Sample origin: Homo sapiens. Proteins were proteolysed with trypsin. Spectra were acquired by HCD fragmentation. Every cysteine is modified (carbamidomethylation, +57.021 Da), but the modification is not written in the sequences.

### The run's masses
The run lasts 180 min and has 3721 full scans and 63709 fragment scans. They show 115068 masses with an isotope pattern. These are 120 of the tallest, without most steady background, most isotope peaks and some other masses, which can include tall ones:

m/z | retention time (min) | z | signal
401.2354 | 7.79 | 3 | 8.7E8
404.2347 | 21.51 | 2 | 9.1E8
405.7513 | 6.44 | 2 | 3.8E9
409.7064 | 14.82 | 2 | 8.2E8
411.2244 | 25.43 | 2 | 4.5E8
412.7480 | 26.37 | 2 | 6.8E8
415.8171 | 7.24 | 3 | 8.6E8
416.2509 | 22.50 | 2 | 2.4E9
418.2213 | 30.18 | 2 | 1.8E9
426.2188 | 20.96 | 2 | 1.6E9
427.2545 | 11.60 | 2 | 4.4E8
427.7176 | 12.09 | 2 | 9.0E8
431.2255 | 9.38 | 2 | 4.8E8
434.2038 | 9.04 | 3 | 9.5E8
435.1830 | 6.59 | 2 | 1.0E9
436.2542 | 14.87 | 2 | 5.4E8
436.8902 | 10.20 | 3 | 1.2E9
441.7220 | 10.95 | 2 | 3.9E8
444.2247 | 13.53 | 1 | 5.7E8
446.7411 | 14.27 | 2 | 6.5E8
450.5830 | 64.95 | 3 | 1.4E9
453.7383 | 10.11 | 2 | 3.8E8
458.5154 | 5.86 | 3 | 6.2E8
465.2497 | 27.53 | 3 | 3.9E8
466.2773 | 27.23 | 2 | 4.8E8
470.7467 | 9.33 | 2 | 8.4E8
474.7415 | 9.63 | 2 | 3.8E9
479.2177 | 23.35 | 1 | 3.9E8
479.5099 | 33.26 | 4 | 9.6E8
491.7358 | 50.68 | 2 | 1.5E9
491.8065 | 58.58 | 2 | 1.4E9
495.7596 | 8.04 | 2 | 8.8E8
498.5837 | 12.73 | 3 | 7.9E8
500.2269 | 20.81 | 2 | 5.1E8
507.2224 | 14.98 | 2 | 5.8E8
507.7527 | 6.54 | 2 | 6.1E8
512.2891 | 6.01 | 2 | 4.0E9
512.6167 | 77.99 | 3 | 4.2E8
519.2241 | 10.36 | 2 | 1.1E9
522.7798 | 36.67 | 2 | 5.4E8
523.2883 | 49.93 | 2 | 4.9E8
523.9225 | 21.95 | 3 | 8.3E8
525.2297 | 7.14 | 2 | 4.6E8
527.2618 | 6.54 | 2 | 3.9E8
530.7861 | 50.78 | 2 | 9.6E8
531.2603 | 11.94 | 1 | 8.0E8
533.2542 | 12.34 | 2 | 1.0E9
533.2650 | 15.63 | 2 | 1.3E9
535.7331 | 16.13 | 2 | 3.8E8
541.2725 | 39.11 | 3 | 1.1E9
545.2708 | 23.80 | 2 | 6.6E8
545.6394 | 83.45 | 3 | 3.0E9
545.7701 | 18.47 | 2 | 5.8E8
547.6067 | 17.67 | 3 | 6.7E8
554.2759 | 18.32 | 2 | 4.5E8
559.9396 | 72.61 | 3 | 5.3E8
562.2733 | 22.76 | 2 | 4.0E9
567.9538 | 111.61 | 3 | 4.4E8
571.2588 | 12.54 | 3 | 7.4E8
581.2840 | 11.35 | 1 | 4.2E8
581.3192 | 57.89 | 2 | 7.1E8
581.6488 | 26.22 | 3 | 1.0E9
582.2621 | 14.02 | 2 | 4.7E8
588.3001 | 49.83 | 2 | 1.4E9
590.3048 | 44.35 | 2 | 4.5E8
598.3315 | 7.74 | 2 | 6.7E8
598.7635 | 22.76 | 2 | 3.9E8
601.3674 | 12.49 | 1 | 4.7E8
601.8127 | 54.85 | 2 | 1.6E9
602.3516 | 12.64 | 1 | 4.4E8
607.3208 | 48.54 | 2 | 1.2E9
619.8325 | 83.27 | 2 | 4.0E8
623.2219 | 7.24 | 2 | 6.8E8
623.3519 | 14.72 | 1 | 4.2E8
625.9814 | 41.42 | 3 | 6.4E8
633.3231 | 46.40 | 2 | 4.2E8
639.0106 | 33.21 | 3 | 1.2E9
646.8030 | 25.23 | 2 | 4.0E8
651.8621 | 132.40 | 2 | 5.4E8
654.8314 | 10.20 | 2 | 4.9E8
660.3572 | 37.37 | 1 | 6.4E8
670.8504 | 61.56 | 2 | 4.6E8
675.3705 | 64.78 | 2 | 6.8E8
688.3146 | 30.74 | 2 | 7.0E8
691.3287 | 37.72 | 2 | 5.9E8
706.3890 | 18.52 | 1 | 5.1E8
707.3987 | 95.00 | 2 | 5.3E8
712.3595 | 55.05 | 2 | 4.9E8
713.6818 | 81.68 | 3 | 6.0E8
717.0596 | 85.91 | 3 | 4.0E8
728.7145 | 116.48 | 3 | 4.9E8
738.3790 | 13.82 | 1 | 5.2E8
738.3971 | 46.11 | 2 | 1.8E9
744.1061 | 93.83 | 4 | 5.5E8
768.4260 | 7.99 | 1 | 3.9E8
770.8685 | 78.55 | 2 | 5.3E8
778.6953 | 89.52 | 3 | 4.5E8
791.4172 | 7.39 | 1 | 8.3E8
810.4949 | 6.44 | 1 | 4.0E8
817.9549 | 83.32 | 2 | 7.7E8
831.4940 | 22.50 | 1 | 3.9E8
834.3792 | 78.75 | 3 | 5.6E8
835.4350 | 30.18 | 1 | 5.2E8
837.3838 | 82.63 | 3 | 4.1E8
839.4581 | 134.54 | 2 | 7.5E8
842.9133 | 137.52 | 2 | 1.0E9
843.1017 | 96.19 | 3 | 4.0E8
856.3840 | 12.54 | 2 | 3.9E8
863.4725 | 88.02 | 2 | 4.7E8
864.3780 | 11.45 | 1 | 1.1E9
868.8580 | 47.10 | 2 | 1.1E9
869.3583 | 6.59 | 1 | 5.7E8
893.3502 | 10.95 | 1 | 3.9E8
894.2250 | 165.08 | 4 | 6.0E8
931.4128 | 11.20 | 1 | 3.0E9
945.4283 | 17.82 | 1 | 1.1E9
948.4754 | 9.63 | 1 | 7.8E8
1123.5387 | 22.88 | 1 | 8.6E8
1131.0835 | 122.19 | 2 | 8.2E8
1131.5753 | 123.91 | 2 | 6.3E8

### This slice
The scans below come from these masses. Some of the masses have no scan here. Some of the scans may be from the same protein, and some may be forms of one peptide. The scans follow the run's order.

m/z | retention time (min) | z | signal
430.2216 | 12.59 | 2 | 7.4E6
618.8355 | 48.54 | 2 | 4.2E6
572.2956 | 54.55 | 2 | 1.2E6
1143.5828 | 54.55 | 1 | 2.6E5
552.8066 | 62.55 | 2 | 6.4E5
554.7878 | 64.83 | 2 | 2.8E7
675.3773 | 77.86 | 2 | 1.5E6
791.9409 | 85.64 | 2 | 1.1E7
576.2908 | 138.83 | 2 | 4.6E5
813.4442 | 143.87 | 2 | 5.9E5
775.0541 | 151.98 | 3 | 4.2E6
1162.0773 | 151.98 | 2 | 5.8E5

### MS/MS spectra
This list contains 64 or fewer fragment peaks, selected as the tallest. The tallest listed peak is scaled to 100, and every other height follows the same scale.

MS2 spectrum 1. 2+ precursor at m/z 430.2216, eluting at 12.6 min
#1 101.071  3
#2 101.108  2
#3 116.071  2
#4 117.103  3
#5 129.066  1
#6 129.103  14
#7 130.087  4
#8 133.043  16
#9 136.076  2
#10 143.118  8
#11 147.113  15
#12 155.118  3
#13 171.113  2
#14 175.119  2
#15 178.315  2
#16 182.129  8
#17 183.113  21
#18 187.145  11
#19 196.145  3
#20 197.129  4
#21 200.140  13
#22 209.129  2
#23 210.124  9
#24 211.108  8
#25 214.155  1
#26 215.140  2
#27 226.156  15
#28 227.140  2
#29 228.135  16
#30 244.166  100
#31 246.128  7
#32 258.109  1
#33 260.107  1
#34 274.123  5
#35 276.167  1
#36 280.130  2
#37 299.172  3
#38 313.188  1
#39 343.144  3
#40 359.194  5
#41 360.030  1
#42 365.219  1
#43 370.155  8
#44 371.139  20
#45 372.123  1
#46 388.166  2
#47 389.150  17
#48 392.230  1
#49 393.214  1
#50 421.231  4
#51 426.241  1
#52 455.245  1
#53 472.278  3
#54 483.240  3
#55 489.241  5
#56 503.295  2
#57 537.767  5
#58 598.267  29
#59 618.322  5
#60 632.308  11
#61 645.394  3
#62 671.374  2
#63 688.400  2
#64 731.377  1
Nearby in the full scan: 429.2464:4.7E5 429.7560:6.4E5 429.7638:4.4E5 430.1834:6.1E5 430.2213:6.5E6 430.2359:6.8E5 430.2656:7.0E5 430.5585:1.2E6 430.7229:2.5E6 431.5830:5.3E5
Assigned peaks: a1 (101.071) | Imm-K (101.108) | y1-H2O (129.103) | y1-NH3 (130.087) | Imm-C(cam) (133.043) | y1 (147.113) | a2 (200.140) | b2-H2O (210.124) | b2-NH3 (211.108) | y2-H2O (226.156) | y2-NH3 (227.140) | b2 (228.135) | y2 (244.166) | CI-CO internal (246.128) | VC internal (260.107) | CI internal (274.123) | y3 (359.194) | b3-H2O (370.155) | b3-NH3 (371.139) | b3 (388.166) | CID internal (389.150) | y4 (472.278) | b4-H2O (483.240) | b5-H2O (598.267) | y5 (632.308) | y6 (731.377)
Peptide call: QVCIDPK (99%)
Source protein: Stromal cell-derived factor 1 (CXCL12, P48061)

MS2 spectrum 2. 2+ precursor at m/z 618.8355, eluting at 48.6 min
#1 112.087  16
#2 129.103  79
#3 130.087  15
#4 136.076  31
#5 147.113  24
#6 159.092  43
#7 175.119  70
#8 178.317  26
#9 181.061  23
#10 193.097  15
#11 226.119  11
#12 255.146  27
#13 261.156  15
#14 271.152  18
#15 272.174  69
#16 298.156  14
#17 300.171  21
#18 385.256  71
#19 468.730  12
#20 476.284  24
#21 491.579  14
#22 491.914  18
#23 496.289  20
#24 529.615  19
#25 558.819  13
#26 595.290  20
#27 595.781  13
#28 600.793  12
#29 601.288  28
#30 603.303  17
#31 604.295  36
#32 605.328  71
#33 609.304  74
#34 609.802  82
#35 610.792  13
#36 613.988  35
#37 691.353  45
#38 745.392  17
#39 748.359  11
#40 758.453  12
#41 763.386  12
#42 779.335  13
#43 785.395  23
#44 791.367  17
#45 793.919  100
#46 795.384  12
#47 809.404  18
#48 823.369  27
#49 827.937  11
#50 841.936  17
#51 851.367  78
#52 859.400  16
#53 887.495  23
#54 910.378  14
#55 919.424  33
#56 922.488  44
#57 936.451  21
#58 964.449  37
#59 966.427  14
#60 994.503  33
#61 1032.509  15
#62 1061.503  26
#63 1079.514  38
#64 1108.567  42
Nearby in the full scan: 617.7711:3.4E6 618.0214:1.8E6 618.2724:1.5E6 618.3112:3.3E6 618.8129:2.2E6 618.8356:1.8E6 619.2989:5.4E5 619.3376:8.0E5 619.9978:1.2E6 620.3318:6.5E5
Assigned peaks: y1-H2O (129.103) | y1-NH3 (130.087) | Imm-Y (136.076) | y1 (147.113) | Imm-W (159.092) | b2-NH3 (298.156) | y6 (809.404) | y7 (922.488) | y8 (1108.567)
Peptide call: KWIQEYLEK (80%)
Source protein: Stromal cell-derived factor 1 (CXCL12, P48061), if the peptide is right

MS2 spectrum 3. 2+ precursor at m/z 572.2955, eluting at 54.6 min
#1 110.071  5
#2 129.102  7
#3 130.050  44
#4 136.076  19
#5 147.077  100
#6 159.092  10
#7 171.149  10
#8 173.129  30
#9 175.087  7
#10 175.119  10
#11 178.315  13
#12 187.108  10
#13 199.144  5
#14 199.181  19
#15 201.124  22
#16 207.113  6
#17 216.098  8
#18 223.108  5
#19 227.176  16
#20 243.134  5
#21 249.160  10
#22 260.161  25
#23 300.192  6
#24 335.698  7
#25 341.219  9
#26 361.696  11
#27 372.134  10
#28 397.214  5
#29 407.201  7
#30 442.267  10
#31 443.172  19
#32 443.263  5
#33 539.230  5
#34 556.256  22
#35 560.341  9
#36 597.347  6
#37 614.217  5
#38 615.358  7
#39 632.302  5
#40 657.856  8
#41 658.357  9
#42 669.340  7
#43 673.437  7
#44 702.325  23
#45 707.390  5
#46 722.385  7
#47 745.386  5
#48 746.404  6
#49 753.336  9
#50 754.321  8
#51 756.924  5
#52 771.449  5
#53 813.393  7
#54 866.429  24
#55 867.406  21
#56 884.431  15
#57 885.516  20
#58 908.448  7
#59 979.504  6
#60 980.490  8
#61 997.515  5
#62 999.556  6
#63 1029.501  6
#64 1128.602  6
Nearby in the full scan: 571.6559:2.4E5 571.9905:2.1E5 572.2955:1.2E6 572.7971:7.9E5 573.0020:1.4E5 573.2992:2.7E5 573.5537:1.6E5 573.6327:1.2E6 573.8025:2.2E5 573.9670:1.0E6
Assigned peaks: y1-NH3 (130.050) | y1 (147.077) | a2 (199.181) | NT internal (216.098) | b2 (227.176) | y2-NH3 (243.134) | y2 (260.161) | b3 (341.219) | PNC internal (372.134) | b4 (442.267) | PNCA internal (443.172) | PNCAL internal (556.256) | y6 (702.325) | b7 (813.393) | b8-NH3 (867.406) | b8 (884.431) | b9-H2O (979.504) | b9-NH3 (980.490) | b9 (997.515)
Peptide call: ILNTPNCALQ (99%)
Source protein: Stromal cell-derived factor 1 (CXCL12, P48061)

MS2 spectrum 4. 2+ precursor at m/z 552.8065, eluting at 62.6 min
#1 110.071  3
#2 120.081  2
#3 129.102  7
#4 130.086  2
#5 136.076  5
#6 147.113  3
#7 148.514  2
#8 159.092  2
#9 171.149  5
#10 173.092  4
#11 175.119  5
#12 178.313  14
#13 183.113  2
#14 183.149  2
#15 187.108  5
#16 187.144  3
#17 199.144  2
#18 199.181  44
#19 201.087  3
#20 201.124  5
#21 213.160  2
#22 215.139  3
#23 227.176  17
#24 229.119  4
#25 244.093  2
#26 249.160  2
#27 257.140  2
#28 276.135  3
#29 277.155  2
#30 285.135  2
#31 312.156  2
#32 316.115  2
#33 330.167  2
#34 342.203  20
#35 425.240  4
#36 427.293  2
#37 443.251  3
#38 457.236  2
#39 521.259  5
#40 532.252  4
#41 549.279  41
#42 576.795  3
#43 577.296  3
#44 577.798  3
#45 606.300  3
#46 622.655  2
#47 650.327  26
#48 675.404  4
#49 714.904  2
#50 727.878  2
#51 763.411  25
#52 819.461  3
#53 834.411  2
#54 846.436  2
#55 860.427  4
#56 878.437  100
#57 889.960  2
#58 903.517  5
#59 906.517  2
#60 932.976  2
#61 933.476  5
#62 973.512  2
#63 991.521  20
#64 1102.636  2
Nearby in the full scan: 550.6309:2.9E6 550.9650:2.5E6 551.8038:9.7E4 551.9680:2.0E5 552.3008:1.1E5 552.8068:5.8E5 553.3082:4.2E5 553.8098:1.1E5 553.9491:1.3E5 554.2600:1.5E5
Assigned peaks: Imm-Y (136.076) | y1 (175.119) | LT-CO internal (187.144) | a2 (199.181) | LD-CO internal (201.124) | LT internal (215.139) | b2 (227.176) | LD internal (229.119) | DLT-H2O internal (312.156) | DLT internal (330.167) | b3 (342.203) | LDLT internal (443.251) | y4-NH3 (532.252) | y4 (549.279) | y5 (650.327) | y6 (763.411) | y7-H2O (860.427) | y7 (878.437) | y8-H2O (973.512) | y8 (991.521)
Peptide call: ILDLTPNYR (99%)
Source protein: Amino acid transporter heavy chain SLC3A2 (SLC3A2, P08195)

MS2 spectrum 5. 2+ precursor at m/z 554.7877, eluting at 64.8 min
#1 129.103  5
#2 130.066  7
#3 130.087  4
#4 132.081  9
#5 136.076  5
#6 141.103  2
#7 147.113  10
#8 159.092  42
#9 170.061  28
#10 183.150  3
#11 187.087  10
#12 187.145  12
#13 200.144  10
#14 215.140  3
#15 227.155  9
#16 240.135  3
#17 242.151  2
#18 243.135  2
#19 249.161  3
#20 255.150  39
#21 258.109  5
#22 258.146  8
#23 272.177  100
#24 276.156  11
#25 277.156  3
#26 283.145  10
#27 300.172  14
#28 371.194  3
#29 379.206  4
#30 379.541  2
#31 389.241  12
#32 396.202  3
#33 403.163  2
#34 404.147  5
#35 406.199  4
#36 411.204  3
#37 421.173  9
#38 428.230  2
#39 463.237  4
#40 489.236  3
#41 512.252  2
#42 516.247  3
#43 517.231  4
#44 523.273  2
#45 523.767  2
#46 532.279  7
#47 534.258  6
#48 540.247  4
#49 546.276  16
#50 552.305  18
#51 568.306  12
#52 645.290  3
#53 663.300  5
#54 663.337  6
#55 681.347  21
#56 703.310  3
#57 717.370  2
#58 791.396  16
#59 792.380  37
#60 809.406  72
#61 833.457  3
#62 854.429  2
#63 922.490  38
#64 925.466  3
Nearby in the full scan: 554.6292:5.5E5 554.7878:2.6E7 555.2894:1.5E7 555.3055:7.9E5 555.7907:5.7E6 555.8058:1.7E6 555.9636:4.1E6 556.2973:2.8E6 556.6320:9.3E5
Assigned peaks: y1-H2O (129.103) | y1-NH3 (130.087) | Imm-Y (136.076) | y1 (147.113) | Imm-W (159.092) | LE-CO internal (215.140) | IQ internal (242.151) | LE internal (243.135) | YL-CO internal (249.161) | QE internal (258.109) | y2-H2O (258.146) | a2 (272.177) | y2 (276.156) | YL internal (277.156) | b2 (300.172) | IQE internal (371.194) | y3 (389.241) | y6-H2O++ (396.202) | QEY-H2O internal (403.163) | EYL internal (406.199) | b3-NH3 (411.204) | QEY internal (421.173) | b3 (428.230) | IQEY internal (534.258) | b4-NH3 (540.247) | precursor-NH3++ (546.276) | y4 (552.305) | y5-H2O (663.337) | y5 (681.347) | b5-NH3 (703.310) | y6-H2O (791.396) | y6-NH3 (792.380) | y6 (809.406) | y7 (922.490)
Peptide call: WIQEYLEK (99%)
Source protein: Stromal cell-derived factor 1 (CXCL12, P48061)

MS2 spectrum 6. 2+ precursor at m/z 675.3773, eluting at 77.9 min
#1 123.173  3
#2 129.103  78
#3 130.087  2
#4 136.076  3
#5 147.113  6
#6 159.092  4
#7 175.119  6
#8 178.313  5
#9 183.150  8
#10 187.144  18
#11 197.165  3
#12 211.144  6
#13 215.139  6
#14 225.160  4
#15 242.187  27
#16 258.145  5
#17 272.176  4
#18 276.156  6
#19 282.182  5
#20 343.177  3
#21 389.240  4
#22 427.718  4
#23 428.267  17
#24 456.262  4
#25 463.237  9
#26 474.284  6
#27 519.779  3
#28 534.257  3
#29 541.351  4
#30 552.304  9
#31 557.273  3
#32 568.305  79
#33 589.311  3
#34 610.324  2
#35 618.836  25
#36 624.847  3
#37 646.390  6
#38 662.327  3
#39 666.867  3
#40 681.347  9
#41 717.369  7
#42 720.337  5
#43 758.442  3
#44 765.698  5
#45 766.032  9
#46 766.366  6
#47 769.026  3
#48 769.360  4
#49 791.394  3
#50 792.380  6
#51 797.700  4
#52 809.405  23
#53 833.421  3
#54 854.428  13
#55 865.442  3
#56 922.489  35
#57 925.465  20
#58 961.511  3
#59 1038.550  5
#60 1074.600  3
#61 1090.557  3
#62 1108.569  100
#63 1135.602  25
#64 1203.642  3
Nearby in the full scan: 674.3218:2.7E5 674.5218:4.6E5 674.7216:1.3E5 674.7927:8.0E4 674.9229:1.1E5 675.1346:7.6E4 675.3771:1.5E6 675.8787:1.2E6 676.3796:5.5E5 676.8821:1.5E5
Compared with scan 5, the neutral mass is about 241.18 Da heavier. Shared peaks include scan 5's y1, y2, y3, y4, y5, y6 and y7. Moved by the same mass: that scan's b2 to 541.351 (b4 here).
Assigned peaks: y1-H2O (129.103) | y1-NH3 (130.087) | Imm-Y (136.076) | y1 (147.113) | Imm-W (159.092) | b2-NH3 (225.160) | b2 (242.187) | y2-H2O (258.145) | y2 (276.156) | y3 (389.240) | b3 (428.267) | IQEY internal (534.257) | b4 (541.351) | y4 (552.304) | WIQE internal (557.273) | y9-NH3++ (610.324) | y9++ (618.836) | precursor-NH3++ (666.867) | y5 (681.347) | y6-H2O (791.394) | y6-NH3 (792.380) | y6 (809.405) | y7 (922.489) | b7 (961.511) | b8 (1074.600) | y8-H2O (1090.557) | y8 (1108.569) | b9 (1203.642)
Peptide call: LKWIQEYLEK (99%)
Source protein: Stromal cell-derived factor 1 (CXCL12, P48061)

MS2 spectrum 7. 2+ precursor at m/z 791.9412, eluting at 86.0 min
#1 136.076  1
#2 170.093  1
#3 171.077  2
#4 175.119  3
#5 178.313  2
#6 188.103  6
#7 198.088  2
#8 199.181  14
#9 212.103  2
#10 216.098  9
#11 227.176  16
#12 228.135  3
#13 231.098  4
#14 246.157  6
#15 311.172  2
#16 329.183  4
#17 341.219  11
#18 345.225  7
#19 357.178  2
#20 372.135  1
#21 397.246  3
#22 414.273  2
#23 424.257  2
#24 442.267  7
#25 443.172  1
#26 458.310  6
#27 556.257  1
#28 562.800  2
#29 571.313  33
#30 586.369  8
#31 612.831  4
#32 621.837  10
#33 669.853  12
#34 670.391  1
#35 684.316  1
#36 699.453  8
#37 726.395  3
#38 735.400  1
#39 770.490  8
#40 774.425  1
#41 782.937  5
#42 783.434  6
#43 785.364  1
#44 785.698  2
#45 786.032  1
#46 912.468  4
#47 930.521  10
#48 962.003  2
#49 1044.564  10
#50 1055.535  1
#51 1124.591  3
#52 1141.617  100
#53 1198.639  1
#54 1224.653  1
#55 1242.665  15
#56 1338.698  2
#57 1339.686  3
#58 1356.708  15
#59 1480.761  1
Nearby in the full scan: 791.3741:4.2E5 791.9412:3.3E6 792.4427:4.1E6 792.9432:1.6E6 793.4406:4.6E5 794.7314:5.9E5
Compared with scan 3, the neutral mass is about 439.29 Da heavier. The peaks in common include that scan's b2, b3 and b4. Shifted by that mass: that scan's y1 to 586.369 (y5 here), y2 to 699.453 (y6 here), y6 to 1141.617 (y10 here).
Assigned peaks: y1 (175.119) | NT-CO internal (188.103) | NT-H2O internal (198.088) | a2 (199.181) | PN internal (212.103) | NT internal (216.098) | b2 (227.176) | LN internal (228.135) | y2 (246.157) | LNT-H2O internal (311.172) | LNT internal (329.183) | b3 (341.219) | y3 (345.225) | PNC internal (372.135) | a4 (414.273) | b4-H2O (424.257) | b4 (442.267) | PNCA internal (443.172) | y4 (458.310) | PNCAL internal (556.257) | y10-NH3++ (562.800) | y10++ (571.313) | y5 (586.369) | y11-H2O++ (612.831) | y11++ (621.837) | y12-H2O++ (669.853) | PNCALQ internal (684.316) | y6 (699.453) | y13-H2O++ (726.395) | y13++ (735.400) | y7 (770.490) | precursor-H2O++ (782.937) | precursor-NH3++ (783.434) | y8 (930.521) | y9 (1044.564) | y10-NH3 (1124.591) | y10 (1141.617) | y11-H2O (1224.653) | y11 (1242.665) | y12-H2O (1338.698) | y12-NH3 (1339.686) | y12 (1356.708)
Peptide call: ILNTPNCALQIVAR (99%)
Source protein: Stromal cell-derived factor 1 (CXCL12, P48061)

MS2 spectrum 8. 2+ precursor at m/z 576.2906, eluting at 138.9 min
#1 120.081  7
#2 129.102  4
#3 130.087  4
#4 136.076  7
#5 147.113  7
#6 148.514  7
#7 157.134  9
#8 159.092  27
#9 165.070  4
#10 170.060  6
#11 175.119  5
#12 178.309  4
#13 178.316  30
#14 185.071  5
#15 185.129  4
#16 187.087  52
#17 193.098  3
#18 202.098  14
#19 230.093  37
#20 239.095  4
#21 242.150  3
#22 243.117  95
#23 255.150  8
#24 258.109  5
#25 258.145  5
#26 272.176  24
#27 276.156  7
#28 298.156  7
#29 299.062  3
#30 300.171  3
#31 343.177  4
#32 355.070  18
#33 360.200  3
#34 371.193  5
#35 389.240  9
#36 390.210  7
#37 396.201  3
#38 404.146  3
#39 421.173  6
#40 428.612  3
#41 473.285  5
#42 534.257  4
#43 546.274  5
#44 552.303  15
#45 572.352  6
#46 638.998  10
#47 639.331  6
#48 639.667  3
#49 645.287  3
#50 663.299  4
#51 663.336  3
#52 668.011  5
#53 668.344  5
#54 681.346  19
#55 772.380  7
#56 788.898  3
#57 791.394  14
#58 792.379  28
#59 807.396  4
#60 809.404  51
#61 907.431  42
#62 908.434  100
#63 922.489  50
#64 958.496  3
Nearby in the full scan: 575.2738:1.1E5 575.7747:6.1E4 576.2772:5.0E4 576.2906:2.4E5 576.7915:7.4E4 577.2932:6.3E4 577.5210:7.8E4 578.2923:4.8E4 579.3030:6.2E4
Compared with scan 5, the neutral mass is about 43.01 Da heavier. Recurring here: that scan's y1, y2, y3, y4, y5, y6 and y7. Moved by the same mass: that scan's b2 to 343.177.
Assigned peaks: y1-H2O (129.102) | y1-NH3 (130.087) | Imm-Y (136.076) | y1 (147.113) | Imm-W (159.092) | a1 (202.098) | b1 (230.093) | y2-H2O (258.145) | y2 (276.156) | b2 (343.177) | IQE internal (371.193) | y3 (389.240) | y6-H2O++ (396.201) | QEY internal (421.173) | IQEY internal (534.257) | y4 (552.303) | y5-H2O (663.336) | y5 (681.346) | y6-H2O (791.394) | y6-NH3 (792.379) | y6 (809.404) | y7 (922.489)
Peptide call: [Carbamyl]-WIQEYLEK (90%)
Source protein: Stromal cell-derived factor 1 (CXCL12, P48061)

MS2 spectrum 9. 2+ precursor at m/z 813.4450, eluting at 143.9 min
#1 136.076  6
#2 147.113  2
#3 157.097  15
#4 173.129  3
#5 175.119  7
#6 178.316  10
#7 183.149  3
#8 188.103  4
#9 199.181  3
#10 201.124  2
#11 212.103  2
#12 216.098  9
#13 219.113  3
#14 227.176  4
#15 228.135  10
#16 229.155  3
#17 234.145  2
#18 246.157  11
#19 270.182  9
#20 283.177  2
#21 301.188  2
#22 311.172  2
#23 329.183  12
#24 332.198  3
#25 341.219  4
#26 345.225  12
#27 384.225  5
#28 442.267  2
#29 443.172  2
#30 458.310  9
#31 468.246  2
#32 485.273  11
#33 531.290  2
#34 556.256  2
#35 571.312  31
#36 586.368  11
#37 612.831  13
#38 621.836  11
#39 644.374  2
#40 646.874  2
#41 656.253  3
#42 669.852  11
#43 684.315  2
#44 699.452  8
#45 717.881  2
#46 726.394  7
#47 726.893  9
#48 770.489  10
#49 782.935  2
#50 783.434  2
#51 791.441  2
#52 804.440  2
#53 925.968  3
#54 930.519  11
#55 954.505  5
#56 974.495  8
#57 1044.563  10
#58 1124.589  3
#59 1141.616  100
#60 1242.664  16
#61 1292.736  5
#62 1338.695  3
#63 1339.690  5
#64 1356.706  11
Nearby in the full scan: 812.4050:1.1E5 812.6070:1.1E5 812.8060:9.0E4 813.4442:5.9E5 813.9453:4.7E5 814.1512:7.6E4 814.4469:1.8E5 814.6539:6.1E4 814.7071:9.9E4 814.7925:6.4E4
Against scan 7, this peptide measures about 43.01 Da heavier. Recurring here: scan 7's y7, y8, y9, y10, y10++, y11, y11++ and y12. Shifted by that mass: that scan's b2 to 270.182, b3 to 384.225, b4 to 485.273.
Assigned peaks: b1 (157.097) | y1 (175.119) | NT-CO internal (188.103) | PN internal (212.103) | NT internal (216.098) | LN internal (228.135) | y2 (246.157) | b2 (270.182) | LNT-H2O internal (311.172) | LNT internal (329.183) | QIV internal (341.219) | y3 (345.225) | b3 (384.225) | PNCA internal (443.172) | y4 (458.310) | b4-NH3 (468.246) | b4 (485.273) | PNCAL internal (556.256) | y10++ (571.312) | y5 (586.368) | y11-H2O++ (612.831) | y11++ (621.836) | y12-H2O++ (669.852) | PNCALQ internal (684.315) | y6 (699.452) | y13-H2O++ (726.394) | y13-NH3++ (726.893) | y7 (770.489) | precursor-H2O++ (804.440) | y8 (930.519) | y9 (1044.563) | y10-NH3 (1124.589) | y10 (1141.616) | y11 (1242.664) | y12-H2O (1338.695) | y12-NH3 (1339.690) | y12 (1356.706)
Peptide call: [Carbamyl]-ILNTPNCALQIVAR (85%)
Source protein: Stromal cell-derived factor 1 (CXCL12, P48061)

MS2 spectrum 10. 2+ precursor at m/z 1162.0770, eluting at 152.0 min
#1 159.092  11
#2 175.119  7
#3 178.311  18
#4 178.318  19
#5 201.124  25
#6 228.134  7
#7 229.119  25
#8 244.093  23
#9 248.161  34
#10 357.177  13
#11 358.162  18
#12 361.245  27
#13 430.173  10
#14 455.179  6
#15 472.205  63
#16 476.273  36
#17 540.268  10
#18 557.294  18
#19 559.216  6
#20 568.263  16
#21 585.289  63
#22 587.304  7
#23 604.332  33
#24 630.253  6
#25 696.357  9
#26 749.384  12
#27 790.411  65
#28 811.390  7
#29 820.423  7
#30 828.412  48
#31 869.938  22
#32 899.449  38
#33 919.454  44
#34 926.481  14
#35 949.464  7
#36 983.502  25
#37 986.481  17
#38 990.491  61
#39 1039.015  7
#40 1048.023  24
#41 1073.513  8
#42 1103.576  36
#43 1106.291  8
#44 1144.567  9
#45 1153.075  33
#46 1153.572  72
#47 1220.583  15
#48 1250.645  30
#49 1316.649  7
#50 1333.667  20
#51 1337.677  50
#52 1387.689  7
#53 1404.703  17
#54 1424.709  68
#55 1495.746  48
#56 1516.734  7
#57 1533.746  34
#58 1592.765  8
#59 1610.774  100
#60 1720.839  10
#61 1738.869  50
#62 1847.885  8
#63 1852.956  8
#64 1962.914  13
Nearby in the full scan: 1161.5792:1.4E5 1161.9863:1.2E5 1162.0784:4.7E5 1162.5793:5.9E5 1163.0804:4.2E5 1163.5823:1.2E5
Assigned peaks: Imm-W (159.092) | a2 (201.124) | NL internal (228.134) | b2 (229.119) | EN internal (244.093) | y2 (248.161) | IEN internal (357.177) | b3 (358.162) | y3 (361.245) | WQN[Deamidated] internal (430.173) | b4-NH3 (455.179) | b4 (472.205) | y4 (476.273) | a5 (557.294) | EWQN[Deamidated] internal (559.216) | b5-NH3 (568.263) | b5 (585.289) | y5-NH3 (587.304) | y5 (604.332) | b6-NH3 (696.357) | y6 (790.411) | b7-NH3 (811.390) | b7 (828.412) | y15++ (869.938) | b8 (899.449) | y7 (919.454) | y16++ (926.481) | y17++ (983.502) | b9 (986.481) | y8 (990.491) | y18-H2O++ (1039.015) | y18++ (1048.023) | b10 (1073.513) | y9 (1103.576) | precursor-H2O++ (1153.075) | precursor-NH3++ (1153.572) | b11 (1220.583) | y10 (1250.645) | b12-NH3 (1316.649) | b12 (1333.667) | y11 (1337.677) | b13-NH3 (1387.689) | b13 (1404.703) | y12 (1424.709) | y13 (1495.746) | b14 (1533.746) | y14-H2O (1592.765) | y14 (1610.774) | y15 (1738.869) | b16 (1847.885) | b17 (1962.914)
Peptide call: DIENLKDASSFLAEWQN[Deamidated]ITK (99%)
Source protein: Amino acid transporter heavy chain SLC3A2 (SLC3A2, P08195)

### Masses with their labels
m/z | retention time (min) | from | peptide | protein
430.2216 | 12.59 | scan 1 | QVCIDPK | CXCL12
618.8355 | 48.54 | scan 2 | KWIQEYLEK (uncertain) | CXCL12, if the peptide is right
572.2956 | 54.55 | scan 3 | ILNTPNCALQ | CXCL12
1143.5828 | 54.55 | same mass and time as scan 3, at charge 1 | ILNTPNCALQ | CXCL12
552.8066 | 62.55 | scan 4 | ILDLTPNYR | SLC3A2
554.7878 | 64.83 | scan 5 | WIQEYLEK | CXCL12
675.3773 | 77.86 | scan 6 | LKWIQEYLEK | CXCL12
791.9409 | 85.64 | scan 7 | ILNTPNCALQIVAR | CXCL12
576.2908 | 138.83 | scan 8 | [Carbamyl]-WIQEYLEK | CXCL12
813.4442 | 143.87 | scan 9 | [Carbamyl]-ILNTPNCALQIVAR | CXCL12
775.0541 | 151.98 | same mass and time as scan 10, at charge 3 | DIENLKDASSFLAEWQN[Deamidated]ITK | SLC3A2
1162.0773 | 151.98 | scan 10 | DIENLKDASSFLAEWQN[Deamidated]ITK | SLC3A2

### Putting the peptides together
- Scans 1, 3, 5, 6, 7, 8 and 9: 5 peptides of Stromal cell-derived factor 1 (CXCL12, P48061). These scans cover residues 49-62 and 69-85 of its 93 residues. Scan 2 may belong here too.
- Scans 4 and 10: 2 peptides of Amino acid transporter heavy chain SLC3A2 (SLC3A2, P08195). These scans cover residues 305-313 and 349-368 of its 630 residues.